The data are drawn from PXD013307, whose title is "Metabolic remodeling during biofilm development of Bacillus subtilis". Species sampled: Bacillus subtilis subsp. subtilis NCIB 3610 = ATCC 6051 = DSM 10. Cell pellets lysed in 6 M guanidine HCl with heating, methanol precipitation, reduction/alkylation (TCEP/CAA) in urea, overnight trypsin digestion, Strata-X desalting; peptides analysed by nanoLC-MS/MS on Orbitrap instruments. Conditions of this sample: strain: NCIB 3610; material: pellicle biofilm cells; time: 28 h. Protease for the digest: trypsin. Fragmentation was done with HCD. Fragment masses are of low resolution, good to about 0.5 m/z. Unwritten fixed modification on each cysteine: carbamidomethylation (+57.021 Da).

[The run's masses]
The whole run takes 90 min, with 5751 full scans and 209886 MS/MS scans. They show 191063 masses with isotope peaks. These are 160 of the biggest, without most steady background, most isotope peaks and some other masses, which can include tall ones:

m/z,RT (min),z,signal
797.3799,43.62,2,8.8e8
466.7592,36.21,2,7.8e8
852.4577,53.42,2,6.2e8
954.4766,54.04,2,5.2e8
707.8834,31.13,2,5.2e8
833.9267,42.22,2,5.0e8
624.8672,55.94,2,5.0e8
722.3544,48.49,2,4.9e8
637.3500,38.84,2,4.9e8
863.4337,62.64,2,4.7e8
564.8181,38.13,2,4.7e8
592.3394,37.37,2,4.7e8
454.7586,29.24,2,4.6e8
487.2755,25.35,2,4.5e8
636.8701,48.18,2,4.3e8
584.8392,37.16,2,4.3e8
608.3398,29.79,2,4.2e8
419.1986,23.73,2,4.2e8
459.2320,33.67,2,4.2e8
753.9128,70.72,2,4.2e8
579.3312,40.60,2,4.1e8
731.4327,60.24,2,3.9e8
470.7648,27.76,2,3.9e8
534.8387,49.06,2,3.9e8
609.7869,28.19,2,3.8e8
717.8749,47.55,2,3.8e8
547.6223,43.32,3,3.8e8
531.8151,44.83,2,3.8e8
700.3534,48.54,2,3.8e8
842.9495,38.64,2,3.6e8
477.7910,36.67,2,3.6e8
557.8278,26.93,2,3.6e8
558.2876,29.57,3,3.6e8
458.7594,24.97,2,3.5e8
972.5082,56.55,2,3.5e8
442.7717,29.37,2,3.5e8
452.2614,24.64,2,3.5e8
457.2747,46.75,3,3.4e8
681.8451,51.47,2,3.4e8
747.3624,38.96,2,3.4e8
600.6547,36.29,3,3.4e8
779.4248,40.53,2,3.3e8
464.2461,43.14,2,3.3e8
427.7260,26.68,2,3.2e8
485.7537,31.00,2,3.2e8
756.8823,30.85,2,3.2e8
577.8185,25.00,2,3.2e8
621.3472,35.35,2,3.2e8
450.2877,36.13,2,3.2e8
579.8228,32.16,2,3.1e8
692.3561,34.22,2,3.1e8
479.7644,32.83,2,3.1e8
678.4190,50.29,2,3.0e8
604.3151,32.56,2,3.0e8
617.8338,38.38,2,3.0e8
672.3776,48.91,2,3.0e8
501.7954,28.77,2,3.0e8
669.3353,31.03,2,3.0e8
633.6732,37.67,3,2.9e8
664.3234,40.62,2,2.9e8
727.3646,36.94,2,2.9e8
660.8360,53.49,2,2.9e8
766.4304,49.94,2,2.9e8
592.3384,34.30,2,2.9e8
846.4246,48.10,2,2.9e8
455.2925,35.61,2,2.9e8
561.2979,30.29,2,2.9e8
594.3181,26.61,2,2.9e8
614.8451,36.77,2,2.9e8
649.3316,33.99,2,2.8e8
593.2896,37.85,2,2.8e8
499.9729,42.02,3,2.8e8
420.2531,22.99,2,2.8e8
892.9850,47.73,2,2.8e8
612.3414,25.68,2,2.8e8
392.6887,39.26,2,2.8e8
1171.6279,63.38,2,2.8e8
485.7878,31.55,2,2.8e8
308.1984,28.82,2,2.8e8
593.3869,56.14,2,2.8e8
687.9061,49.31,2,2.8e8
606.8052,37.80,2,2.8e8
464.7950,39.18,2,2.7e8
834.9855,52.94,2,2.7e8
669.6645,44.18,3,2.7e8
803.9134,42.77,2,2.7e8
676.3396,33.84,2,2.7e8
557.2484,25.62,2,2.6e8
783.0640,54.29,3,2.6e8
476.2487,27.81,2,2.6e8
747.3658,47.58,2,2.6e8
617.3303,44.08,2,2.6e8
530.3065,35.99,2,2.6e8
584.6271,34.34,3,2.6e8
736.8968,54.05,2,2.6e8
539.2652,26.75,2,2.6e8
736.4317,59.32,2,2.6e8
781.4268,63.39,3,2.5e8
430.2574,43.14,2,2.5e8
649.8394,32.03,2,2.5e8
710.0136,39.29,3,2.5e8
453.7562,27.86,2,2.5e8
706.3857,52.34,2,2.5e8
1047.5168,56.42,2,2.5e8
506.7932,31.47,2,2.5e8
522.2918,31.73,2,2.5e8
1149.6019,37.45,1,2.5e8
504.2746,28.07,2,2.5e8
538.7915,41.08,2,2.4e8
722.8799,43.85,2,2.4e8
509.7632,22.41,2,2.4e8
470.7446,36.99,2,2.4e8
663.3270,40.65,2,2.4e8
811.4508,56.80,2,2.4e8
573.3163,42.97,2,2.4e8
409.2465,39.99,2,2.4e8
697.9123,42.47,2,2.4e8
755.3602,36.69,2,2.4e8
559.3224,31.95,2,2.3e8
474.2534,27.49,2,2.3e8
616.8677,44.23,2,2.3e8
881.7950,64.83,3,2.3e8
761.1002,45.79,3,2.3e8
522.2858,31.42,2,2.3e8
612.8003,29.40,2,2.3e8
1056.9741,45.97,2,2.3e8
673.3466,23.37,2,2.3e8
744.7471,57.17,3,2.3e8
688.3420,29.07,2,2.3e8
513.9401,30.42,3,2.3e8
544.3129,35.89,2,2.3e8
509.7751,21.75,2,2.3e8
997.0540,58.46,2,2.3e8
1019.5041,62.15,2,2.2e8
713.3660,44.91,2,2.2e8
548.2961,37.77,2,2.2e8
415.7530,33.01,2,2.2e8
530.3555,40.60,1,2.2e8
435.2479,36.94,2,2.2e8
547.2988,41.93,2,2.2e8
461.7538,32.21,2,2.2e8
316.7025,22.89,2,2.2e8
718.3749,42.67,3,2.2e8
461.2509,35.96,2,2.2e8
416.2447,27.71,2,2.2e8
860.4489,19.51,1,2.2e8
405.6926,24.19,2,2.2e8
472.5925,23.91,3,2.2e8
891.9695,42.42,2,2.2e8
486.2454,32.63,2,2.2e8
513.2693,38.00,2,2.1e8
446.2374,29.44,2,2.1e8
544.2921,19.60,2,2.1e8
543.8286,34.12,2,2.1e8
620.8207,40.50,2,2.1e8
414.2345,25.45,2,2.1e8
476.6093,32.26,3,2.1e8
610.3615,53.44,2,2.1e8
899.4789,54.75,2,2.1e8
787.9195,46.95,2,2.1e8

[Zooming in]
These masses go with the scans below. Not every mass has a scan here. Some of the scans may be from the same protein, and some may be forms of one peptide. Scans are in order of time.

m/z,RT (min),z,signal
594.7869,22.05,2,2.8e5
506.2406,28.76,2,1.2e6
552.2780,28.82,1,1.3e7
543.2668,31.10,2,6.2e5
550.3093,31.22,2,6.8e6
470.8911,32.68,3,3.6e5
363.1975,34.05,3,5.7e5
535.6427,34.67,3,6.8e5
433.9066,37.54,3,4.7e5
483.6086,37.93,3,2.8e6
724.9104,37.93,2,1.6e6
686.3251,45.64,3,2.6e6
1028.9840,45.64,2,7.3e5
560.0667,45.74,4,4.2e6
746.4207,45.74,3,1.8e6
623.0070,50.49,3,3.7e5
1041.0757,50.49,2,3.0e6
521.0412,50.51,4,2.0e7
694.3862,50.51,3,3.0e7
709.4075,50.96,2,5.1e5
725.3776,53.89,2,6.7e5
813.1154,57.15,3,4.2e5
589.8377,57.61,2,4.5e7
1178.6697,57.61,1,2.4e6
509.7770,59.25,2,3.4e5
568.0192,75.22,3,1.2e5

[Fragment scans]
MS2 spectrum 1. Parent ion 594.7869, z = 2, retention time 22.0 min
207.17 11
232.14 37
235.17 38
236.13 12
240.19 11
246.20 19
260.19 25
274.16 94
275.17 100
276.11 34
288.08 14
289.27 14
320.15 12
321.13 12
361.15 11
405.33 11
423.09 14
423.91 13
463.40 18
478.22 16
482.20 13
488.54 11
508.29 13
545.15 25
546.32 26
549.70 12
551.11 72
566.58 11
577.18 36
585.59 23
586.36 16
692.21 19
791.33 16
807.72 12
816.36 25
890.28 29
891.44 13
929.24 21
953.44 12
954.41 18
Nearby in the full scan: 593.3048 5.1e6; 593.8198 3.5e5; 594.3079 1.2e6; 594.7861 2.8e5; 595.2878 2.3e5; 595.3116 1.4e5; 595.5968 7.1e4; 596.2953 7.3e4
Identified fragments:
246.20 → y2+
478.22 → y4+
816.36 → y7+
929.24 → y8+
260.19 → b2+
232.14 → a2+
585.59 → precursor-H2O++
Candidate sequences:
- CVLSNHMTAR - fairly confident
Protein: tRNA hydroxylation protein P1 (trhP1, O32034)

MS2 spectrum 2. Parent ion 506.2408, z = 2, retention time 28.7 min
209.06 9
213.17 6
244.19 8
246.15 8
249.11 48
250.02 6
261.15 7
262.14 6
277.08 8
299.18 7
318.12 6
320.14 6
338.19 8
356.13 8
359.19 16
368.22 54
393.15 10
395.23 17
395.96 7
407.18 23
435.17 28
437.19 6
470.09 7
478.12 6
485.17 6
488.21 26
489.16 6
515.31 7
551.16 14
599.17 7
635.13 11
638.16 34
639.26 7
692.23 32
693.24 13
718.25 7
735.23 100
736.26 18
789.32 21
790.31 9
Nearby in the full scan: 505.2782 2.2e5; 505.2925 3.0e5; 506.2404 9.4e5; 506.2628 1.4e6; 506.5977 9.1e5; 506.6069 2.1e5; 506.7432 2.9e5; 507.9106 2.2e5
Identified fragments:
437.19 → y3+
551.16 → y4+
638.16 → y5+
735.23 → y6+
368.22 → y6++
277.08 → b2+
718.25 → y6-NH3+
359.19 → y6-H2O++
356.13 → b3-H2O+
249.11 → a2+
639.26 → y5+ 13C
736.26 → y6+ 13C
Candidate sequences:
- IYPSNMMR - leaning
Protein: tRNA hydroxylation protein P1 (trhP1, O32034), if the peptide is right

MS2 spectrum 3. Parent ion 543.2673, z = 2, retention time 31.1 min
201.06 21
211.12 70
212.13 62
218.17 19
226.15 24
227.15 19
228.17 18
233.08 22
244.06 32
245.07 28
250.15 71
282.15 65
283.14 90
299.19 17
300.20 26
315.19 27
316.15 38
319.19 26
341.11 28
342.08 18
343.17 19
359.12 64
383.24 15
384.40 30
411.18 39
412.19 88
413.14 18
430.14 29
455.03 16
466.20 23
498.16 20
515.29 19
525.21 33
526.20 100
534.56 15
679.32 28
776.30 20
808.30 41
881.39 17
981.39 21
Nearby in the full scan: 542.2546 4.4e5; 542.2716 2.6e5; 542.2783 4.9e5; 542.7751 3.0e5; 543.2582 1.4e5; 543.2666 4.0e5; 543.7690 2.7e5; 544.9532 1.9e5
Identified fragments:
218.17 → y2+
319.19 → y3+
466.20 → y4+
283.14 → y5++
679.32 → y6+
808.30 → y7+
201.06 → y2-NH3+
250.15 → a2+
534.56 → precursor-H2O++
Candidate sequences:
- NYENVFTAK - confident
Protein: Cytochrome P450 (cypA, O08469)

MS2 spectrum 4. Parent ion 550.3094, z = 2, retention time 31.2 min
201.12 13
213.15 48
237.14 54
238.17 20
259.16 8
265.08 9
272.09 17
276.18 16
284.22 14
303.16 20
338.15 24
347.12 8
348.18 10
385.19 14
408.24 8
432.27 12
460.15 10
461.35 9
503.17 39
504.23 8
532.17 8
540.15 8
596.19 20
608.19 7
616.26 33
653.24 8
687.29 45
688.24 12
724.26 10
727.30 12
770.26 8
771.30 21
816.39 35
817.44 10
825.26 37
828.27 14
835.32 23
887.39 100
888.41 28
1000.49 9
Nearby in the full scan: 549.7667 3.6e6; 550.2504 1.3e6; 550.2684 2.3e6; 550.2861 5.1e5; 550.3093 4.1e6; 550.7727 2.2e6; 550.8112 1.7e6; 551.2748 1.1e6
Identified fragments:
303.16 → y3+
432.27 → y4+
503.17 → y5+
616.26 → y6+
687.29 → y7+
816.39 → y8+
887.39 → y9+
1000.49 → y10+
213.15 → b2+
284.22 → b3+
385.19 → a4+
504.23 → y5+ 13C
688.24 → y7+ 13C
817.44 → y8+ 13C
888.41 → y9+ 13C
Candidate sequences:
- VLAEAIAEGAR - confident
Protein: Uncharacterized protein YhcB (yhcB, P54586)

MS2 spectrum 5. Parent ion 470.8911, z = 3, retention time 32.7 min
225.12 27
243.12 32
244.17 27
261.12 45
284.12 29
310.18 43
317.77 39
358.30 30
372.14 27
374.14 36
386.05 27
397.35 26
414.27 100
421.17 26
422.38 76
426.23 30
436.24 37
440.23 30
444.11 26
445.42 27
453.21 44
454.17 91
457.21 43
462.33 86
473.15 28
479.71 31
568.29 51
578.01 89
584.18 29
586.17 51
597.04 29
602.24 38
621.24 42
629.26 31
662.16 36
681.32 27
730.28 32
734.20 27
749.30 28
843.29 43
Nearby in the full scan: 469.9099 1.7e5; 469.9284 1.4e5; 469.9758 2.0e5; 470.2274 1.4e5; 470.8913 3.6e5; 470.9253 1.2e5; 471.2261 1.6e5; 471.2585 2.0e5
Identified fragments:
310.18 → y2+
457.21 → y3+
586.17 → y4+
749.30 → y5+
597.04 → y9++
462.33 → b4+
662.16 → b6+
440.23 → y3-NH3+
444.11 → b4-H2O+
Candidate sequences:
- AFKDEAYEFYK - confident
Protein: Cytochrome P450 (cypA, O08469)

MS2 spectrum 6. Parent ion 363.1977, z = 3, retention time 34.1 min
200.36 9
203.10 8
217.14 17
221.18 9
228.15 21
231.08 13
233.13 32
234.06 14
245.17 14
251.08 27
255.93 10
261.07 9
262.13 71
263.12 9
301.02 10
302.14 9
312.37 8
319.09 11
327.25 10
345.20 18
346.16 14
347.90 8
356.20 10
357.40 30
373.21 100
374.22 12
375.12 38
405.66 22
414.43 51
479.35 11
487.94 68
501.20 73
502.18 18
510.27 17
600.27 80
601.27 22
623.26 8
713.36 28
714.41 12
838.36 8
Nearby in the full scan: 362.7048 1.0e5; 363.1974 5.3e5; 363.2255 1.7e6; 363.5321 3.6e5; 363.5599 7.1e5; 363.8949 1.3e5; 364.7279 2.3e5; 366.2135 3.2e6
Identified fragments:
373.21 → y3+
510.27 → y4+
255.93 → y4++
623.26 → y5+
312.37 → y5++
347.90 → y6++
233.13 → b4++
414.43 → b7++
356.20 → y3-NH3+
203.10 → y5-NH3+++
261.07 → b2-H2O+
251.08 → a2+
405.66 → y7++ or b7-H2O++
357.40 → precursor-H2O+++
374.22 → y3+ 13C
Candidate sequences:
- YDDAIHLLK - confident
Protein: Cytochrome P450 (cypA, O08469)

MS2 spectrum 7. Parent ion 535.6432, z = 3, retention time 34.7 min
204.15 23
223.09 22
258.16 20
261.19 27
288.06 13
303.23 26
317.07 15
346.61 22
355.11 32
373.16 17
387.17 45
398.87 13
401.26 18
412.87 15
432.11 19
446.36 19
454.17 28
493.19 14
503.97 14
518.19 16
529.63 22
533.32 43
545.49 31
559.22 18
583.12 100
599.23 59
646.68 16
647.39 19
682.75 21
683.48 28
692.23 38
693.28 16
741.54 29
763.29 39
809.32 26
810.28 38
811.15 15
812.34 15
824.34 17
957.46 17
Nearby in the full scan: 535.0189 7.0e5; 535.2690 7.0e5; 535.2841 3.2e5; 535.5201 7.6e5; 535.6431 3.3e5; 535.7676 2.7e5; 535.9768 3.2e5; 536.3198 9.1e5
Identified fragments:
303.23 → y2+
432.11 → y3+
545.49 → y4+
692.23 → y5+
346.61 → y5++
763.29 → y6+
454.17 → b4+
583.12 → b5+
824.34 → b8-H2O+
529.63 → precursor-H2O+++
693.28 → y5+ 13C
Candidate sequences:
- RLALETGTAFIEKR - confident
Protein: Methylthioribose kinase (mtnK, O31663)

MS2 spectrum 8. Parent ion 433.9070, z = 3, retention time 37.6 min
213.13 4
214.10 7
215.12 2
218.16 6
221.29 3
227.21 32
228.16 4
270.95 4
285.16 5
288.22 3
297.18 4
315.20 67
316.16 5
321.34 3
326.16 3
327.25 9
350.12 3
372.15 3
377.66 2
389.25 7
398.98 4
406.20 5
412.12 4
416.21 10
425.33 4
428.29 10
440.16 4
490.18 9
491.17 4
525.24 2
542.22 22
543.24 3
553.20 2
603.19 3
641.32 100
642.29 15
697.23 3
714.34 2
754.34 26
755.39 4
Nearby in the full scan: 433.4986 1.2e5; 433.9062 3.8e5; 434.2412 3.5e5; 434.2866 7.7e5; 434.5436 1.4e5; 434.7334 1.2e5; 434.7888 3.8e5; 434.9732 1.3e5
Identified fragments:
288.22 → y2+
389.25 → y3+
490.18 → y4+
416.21 → y7++
285.16 → b2+
372.15 → b3+
697.23 → b6+
428.29 → precursor-H2O+++
491.17 → y4+ 13C
Candidate sequences:
- FHSPVELTTIR - fairly confident
Protein: Cytochrome P450 (cypA, O08469)

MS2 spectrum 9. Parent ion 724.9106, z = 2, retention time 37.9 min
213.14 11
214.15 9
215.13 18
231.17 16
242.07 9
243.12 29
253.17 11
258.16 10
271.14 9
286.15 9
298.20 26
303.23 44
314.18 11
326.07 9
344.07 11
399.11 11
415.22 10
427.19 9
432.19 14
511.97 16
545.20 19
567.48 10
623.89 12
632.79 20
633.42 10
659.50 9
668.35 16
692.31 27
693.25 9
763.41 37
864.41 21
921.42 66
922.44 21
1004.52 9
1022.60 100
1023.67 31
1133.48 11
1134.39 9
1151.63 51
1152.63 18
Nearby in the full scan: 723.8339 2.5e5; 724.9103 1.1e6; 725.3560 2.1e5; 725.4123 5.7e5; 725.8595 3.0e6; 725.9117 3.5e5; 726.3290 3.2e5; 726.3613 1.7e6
Compared with scan 7, this peptide measures about 156.10 Da lighter. Shared peaks include that scan's y2+, y3+, y4+, y5+ and y6+. Moved by the same mass: scan 7's b4+ to 298.20 (b3+ here), b5+ to 427.19 (b4+ here).
Identified fragments:
303.23 → y2+
432.19 → y3+
545.20 → y4+
692.31 → y5+
763.41 → y6+
864.41 → y7+
921.42 → y8+
1022.60 → y9+
511.97 → y9++
1151.63 → y10+
632.79 → y11++
298.20 → b3+
427.19 → b4+
286.15 → y2-NH3+
415.22 → y3-NH3+
1004.52 → y9-H2O+
659.50 → y12-H2O++
399.11 → a4+
668.35 → b7-H2O+ or y12++
693.25 → y5+ 13C
922.44 → y8+ 13C
1023.67 → y9+ 13C
1152.63 → y10+ 13C
Candidate sequences:
- LALETGTAFIEKR - confident
Protein: Methylthioribose kinase (mtnK, O31663)

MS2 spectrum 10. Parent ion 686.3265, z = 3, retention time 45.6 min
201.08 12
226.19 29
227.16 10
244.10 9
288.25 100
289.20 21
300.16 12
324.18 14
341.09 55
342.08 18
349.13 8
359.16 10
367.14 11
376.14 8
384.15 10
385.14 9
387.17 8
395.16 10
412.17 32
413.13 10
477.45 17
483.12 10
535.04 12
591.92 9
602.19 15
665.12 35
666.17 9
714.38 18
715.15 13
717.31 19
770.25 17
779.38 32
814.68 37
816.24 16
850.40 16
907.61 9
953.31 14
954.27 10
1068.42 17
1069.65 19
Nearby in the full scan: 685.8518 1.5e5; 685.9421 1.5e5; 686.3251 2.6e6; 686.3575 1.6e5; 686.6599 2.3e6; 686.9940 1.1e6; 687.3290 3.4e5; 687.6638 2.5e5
Identified fragments:
288.25 → y2+
602.19 → y5+
717.31 → y6+
816.24 → y7+
953.31 → y8+
477.45 → y8++
1068.42 → y9+
535.04 → y9++
665.12 → y11++
714.38 → y12++
779.38 → y13++
814.68 → y14++
850.40 → y15++
907.61 → y16++
244.10 → b2+
341.09 → b3-H2O+
412.17 → b4-H2O+
483.12 → b5-H2O+
359.16 → b3+ or y6++
413.13 → b4-H2O+ 13C
954.27 → y8+ 13C
Candidate sequences:
- ENDAAEVFIDHVDQADIR - confident
Protein: Uncharacterized protein YhcB (yhcB, P54586)

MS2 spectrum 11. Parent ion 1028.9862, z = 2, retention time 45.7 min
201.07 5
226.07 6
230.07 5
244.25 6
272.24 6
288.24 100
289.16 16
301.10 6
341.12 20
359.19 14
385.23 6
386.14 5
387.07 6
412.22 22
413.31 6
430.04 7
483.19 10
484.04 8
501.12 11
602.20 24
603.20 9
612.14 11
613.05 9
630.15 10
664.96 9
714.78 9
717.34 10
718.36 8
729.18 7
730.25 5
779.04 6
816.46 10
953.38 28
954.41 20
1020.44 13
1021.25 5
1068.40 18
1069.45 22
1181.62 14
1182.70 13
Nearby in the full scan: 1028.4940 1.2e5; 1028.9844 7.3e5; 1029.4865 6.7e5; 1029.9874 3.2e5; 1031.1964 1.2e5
Same neutral mass as scan 10, at another charge and at about the same time. The peaks in common include that scan's y2+, y6+, y7+, y8+, y9+, y11++, y12++ and y13++.
Identified fragments:
288.24 → y2+
717.34 → y6+
816.46 → y7+
953.38 → y8+
1068.40 → y9+
1181.62 → y10+
664.96 → y11++
714.78 → y12++
779.04 → y13++
244.25 → b2+
359.19 → b3+
430.04 → b4+
501.12 → b5+
630.15 → b6+
729.18 → b7+
385.23 → y3-H2O+
226.07 → b2-H2O+
341.12 → b3-H2O+
412.22 → b4-H2O+
483.19 → b5-H2O+
612.14 → b6-H2O+
602.20 → y5+ or a6+
413.31 → b4-H2O+ 13C
954.41 → y8+ 13C
Candidate sequences:
- ENDAAEVFIDHVDQADIR - confident
Protein: Uncharacterized protein YhcB (yhcB, P54586)

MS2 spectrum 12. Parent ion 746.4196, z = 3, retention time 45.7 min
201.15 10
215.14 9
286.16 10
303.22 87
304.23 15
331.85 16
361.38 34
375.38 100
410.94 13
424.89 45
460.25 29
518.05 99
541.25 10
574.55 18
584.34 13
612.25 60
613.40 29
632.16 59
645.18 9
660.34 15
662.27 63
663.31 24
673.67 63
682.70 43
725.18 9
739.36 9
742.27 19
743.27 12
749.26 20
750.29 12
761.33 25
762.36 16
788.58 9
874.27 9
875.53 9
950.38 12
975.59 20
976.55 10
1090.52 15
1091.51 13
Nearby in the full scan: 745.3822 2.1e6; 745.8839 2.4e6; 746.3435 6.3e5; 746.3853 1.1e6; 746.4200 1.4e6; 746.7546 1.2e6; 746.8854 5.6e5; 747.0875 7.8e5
Identified fragments:
303.22 → y2+
662.27 → y5+
331.85 → y5++
761.33 → y6+
874.27 → y7+
975.59 → y8+
1090.52 → y9+
660.34 → y11++
541.25 → b5+
612.25 → b6+
749.26 → b7+
375.38 → b7++
424.89 → b8++
460.25 → b9++
518.05 → b10++
574.55 → b11++
632.16 → b12++
682.70 → b13++
739.36 → b14++
788.58 → b15++
286.16 → y2-NH3+
645.18 → y5-NH3+
584.34 → a6+
613.40 → b6+ 13C
663.31 → y5+ 13C
750.29 → b7+ 13C
762.36 → y6+ 13C
976.55 → y8+ 13C
Candidate sequences:
- RTIGLAHVADLDTIVPFDKR - confident
Protein: Methylthioribose kinase (mtnK, O31663)

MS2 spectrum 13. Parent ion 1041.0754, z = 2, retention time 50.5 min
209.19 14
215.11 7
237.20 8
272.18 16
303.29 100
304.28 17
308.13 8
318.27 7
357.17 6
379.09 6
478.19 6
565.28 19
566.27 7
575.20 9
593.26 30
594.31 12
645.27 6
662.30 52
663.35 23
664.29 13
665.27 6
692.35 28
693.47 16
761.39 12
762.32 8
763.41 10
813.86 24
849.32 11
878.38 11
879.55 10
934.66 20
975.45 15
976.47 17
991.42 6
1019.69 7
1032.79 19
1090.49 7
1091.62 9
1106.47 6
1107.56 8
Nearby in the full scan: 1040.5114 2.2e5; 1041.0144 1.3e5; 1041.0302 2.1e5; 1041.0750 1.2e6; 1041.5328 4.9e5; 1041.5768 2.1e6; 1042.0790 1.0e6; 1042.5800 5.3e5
Compared with scan 12, this peptide measures about 156.10 Da lighter. Shared peaks include scan 12's y2+, y5+, y6+, y8+ and y9+. Moved by the same mass: that scan's b7+ to 593.26 (b6+ here).
Identified fragments:
303.29 → y2+
565.28 → y4+
662.30 → y5+
761.39 → y6+
975.45 → y8+
1090.49 → y9+
813.86 → y14++
215.11 → b2+
272.18 → b3+
593.26 → b6+
692.35 → b7+
763.41 → b8+
878.38 → b9+
991.42 → b10+
1106.47 → b11+
645.27 → y5-NH3+
575.20 → b6-H2O+
357.17 → a4+
566.27 → y4+ 13C
594.31 → b6+ 13C
663.35 → y5+ 13C
693.47 → b7+ 13C
Candidate sequences:
- TIGLAHVADLDTIVPFDKR - confident
Protein: Methylthioribose kinase (mtnK, O31663)

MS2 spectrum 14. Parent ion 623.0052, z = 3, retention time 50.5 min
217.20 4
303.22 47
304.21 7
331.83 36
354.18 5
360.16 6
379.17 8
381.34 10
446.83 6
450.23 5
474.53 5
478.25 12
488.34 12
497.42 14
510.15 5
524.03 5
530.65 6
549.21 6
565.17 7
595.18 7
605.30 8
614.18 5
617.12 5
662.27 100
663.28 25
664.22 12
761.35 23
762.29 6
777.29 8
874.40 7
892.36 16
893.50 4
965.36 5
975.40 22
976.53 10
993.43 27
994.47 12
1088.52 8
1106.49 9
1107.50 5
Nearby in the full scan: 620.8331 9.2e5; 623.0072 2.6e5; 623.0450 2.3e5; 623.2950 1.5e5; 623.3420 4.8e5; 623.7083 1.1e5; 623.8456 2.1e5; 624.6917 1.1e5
Compared with scan 13, the neutral mass is about 214.14 Da lighter. The two peak together, so the shorter may have broken off the longer in the ion source. Recurring here: that scan's y2+, y4+, y5+ and y6+. Shifted by that mass: that scan's b6+ to 379.17 (b4+ here), b7+ to 478.25 (b5+ here), b8+ to 549.21 (b6+ here), b10+ to 777.29 (b8+ here), b11+ to 892.36 (b9+ here).
Identified fragments:
303.22 → y2+
565.17 → y4+
662.27 → y5+
331.83 → y5++
761.35 → y6+
381.34 → y6++
379.17 → b4+
478.25 → b5+
549.21 → b6+
777.29 → b8+
892.36 → b9+
446.83 → b9++
993.43 → b10+
497.42 → b10++
1106.49 → b11+
1088.52 → b11-H2O+
450.23 → a5+
488.34 → y8++ or b10-H2O++
975.40 → y8+ or b10-H2O+
617.12 → precursor-H2O+++
663.28 → y5+ 13C
762.29 → y6+ 13C
893.50 → b9+ 13C
994.47 → b10+ 13C
1107.50 → b11+ 13C
Candidate sequences:
- GLAHVADLDTIVPFDKR - confident
Protein: Methylthioribose kinase (mtnK, O31663)

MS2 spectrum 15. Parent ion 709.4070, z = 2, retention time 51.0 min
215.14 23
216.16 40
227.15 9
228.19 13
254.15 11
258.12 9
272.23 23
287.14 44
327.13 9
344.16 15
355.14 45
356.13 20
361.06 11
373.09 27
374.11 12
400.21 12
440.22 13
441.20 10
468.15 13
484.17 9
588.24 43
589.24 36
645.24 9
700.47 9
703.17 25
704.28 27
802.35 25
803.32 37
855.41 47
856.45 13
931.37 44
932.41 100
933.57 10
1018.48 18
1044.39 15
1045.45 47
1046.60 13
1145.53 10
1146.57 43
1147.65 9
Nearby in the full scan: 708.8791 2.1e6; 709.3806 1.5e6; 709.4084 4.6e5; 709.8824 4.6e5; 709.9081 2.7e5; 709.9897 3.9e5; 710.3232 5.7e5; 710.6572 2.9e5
Identified fragments:
645.24 → y7+
855.41 → y9+
1018.48 → y10+
216.16 → b2+
287.14 → b3+
400.21 → b4+
700.47 → precursor-H2O++
856.45 → y9+ 13C
Candidate sequences:
- SQALYPLSLGALGK - fairly confident
Protein: Cytochrome P450 (cypA, O08469)

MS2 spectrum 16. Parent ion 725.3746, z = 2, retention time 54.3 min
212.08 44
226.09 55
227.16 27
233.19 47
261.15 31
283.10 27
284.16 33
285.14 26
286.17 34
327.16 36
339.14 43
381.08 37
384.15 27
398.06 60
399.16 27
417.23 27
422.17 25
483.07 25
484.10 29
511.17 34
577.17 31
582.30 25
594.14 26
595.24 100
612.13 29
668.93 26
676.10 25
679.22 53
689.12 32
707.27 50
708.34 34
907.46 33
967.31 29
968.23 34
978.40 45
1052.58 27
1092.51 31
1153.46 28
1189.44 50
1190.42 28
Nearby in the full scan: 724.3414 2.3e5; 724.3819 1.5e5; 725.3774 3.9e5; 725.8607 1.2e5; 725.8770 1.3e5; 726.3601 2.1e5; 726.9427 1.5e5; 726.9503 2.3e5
Identified fragments:
417.23 → y3+
679.22 → y5+
907.46 → y7+
978.40 → y8+
1092.51 → y9+
1189.44 → y10+
595.24 → y10++
668.93 → y11++
261.15 → b2+
233.19 → a2+
1190.42 → y10+ 13C
Candidate sequences:
- IFPNADIFDIER - confident
Protein: Cytochrome P450 (cypA, O08469)

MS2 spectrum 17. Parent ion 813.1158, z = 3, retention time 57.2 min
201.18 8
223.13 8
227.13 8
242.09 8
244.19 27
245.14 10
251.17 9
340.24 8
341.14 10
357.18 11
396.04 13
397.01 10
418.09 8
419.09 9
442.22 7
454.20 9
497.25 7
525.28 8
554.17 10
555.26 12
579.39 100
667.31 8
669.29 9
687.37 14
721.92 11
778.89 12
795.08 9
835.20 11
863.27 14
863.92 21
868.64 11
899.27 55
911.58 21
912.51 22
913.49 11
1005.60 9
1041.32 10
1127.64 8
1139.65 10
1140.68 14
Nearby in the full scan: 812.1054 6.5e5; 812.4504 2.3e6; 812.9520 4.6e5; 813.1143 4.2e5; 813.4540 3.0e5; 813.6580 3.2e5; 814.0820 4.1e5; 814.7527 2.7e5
Identified fragments:
418.09 → y6++
579.39 → y9++
721.92 → y12++
778.89 → y13++
835.20 → y14++
863.92 → y15++
899.27 → y16++
1005.60 → y18++
1041.32 → y19++
242.09 → b3+
357.18 → b4+
1139.65 → y9-H2O+
1140.68 → y9-NH3+
340.24 → b4-NH3+
525.28 → b6-NH3+
Candidate sequences:
- ALGDANVAGIIVADPLIIETCRR - fairly confident
Protein: tRNA hydroxylation protein P1 (trhP1, O32034)

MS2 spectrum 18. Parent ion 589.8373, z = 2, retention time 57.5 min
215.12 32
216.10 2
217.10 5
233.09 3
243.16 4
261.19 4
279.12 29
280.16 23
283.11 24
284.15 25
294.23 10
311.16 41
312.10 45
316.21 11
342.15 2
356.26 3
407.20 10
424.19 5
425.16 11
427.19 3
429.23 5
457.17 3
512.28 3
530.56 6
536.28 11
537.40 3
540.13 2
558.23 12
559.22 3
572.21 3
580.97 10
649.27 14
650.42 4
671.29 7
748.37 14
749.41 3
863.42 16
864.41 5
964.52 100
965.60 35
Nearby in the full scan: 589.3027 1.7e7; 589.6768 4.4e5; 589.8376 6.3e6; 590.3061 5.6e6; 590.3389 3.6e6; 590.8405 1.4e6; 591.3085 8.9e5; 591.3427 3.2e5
Identified fragments:
294.23 → y2+
407.20 → y3+
536.28 → y4+
649.27 → y5+
748.37 → y6+
863.42 → y7+
964.52 → y8+
215.12 → b2+
316.21 → b3+
512.28 → b5-H2O+
580.97 → precursor-H2O++
537.40 → y4+ 13C
650.42 → y5+ 13C
749.41 → y6+ 13C
864.41 → y7+ 13C
965.60 → y8+ 13C
Candidate sequences:
- TITDVIELFK - confident
Protein: Methylthioribose kinase (mtnK, O31663)

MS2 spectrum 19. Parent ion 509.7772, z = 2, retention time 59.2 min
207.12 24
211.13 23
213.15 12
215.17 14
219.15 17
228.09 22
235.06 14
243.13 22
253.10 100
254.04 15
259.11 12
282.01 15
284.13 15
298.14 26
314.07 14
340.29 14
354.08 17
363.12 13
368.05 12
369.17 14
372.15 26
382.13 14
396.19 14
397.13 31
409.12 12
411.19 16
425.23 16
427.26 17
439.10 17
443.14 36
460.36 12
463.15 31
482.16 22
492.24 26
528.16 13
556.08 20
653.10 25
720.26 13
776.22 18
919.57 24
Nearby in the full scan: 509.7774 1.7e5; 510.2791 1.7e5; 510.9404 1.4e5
Identified fragments:
253.10 → y2+
463.15 → y4+
314.07 → b3+
443.14 → b4+
556.08 → b5+
653.10 → b6+
235.06 → y2-H2O+
425.23 → b4-H2O+
Candidate sequences:
- ALEELPISF - tentative
- ALEELPLSF - tentative
The sequence fits with Ile and with Leu.
Protein: Cytochrome P450 (cypA, O08469)

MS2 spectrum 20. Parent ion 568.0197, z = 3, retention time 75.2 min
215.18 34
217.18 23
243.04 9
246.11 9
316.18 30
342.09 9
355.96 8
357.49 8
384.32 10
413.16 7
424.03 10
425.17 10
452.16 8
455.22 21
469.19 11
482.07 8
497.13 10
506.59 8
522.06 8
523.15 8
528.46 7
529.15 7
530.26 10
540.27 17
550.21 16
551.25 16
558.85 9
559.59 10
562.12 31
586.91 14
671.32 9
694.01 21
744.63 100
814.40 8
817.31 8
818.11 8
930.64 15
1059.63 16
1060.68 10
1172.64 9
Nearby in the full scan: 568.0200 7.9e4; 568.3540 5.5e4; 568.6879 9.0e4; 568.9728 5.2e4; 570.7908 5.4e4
Identified fragments: no ion series assigned
Candidate sequences: unassigned

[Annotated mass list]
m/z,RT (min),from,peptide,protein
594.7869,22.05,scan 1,CVLSNHMTAR,trhP1
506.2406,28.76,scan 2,IYPSNMMR (uncertain),"trhP1, if the peptide is right"
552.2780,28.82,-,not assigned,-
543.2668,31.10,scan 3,NYENVFTAK,cypA
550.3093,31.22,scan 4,VLAEAIAEGAR,yhcB
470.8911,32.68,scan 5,AFKDEAYEFYK,cypA
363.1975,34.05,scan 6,YDDAIHLLK,cypA
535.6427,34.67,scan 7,RLALETGTAFIEKR,mtnK
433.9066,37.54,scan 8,FHSPVELTTIR,cypA
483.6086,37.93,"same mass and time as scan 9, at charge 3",LALETGTAFIEKR,mtnK
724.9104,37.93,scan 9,LALETGTAFIEKR,mtnK
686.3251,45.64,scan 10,ENDAAEVFIDHVDQADIR,yhcB
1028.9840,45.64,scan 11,ENDAAEVFIDHVDQADIR,yhcB
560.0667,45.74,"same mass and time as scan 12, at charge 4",RTIGLAHVADLDTIVPFDKR,mtnK
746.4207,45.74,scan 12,RTIGLAHVADLDTIVPFDKR,mtnK
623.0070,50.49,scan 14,GLAHVADLDTIVPFDKR,mtnK
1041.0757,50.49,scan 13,TIGLAHVADLDTIVPFDKR,mtnK
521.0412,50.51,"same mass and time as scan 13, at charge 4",TIGLAHVADLDTIVPFDKR,mtnK
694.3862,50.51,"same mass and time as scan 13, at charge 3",TIGLAHVADLDTIVPFDKR,mtnK
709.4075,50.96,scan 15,SQALYPLSLGALGK,cypA
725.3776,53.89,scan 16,IFPNADIFDIER,cypA
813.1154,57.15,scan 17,ALGDANVAGIIVADPLIIETCRR,trhP1
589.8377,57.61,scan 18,TITDVIELFK,mtnK
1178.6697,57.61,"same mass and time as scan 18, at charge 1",TITDVIELFK,mtnK
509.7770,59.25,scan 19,ALEELPISF (I or L uncertain),cypA
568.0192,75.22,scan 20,not assigned,-

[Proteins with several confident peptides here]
- Scans 1 and 17: 2 peptides of tRNA hydroxylation protein P1 (trhP1, O32034). These scans cover residues 102-124 and 194-203 of its 422 residues. Scan 2 may belong here too.
- Scans 3, 5, 6, 8, 15, 16 and 19: 7 peptides of Cytochrome P450 (cypA, O08469). These scans cover residues 21-31, 36-49, 56-64, 71-79, 291-301, 333-344 and 402-410 of its 410 residues.
- Scans 4, 10 and 11: 2 peptides of Uncharacterized protein YhcB (yhcB, P54586). These scans cover residues 16-44 of its 176 residues.
- Scans 7, 9, 12, 13, 14 and 18: 6 peptides of Methylthioribose kinase (mtnK, O31663). These scans cover residues 341-360, 365-378 and 383-392 of its 397 residues.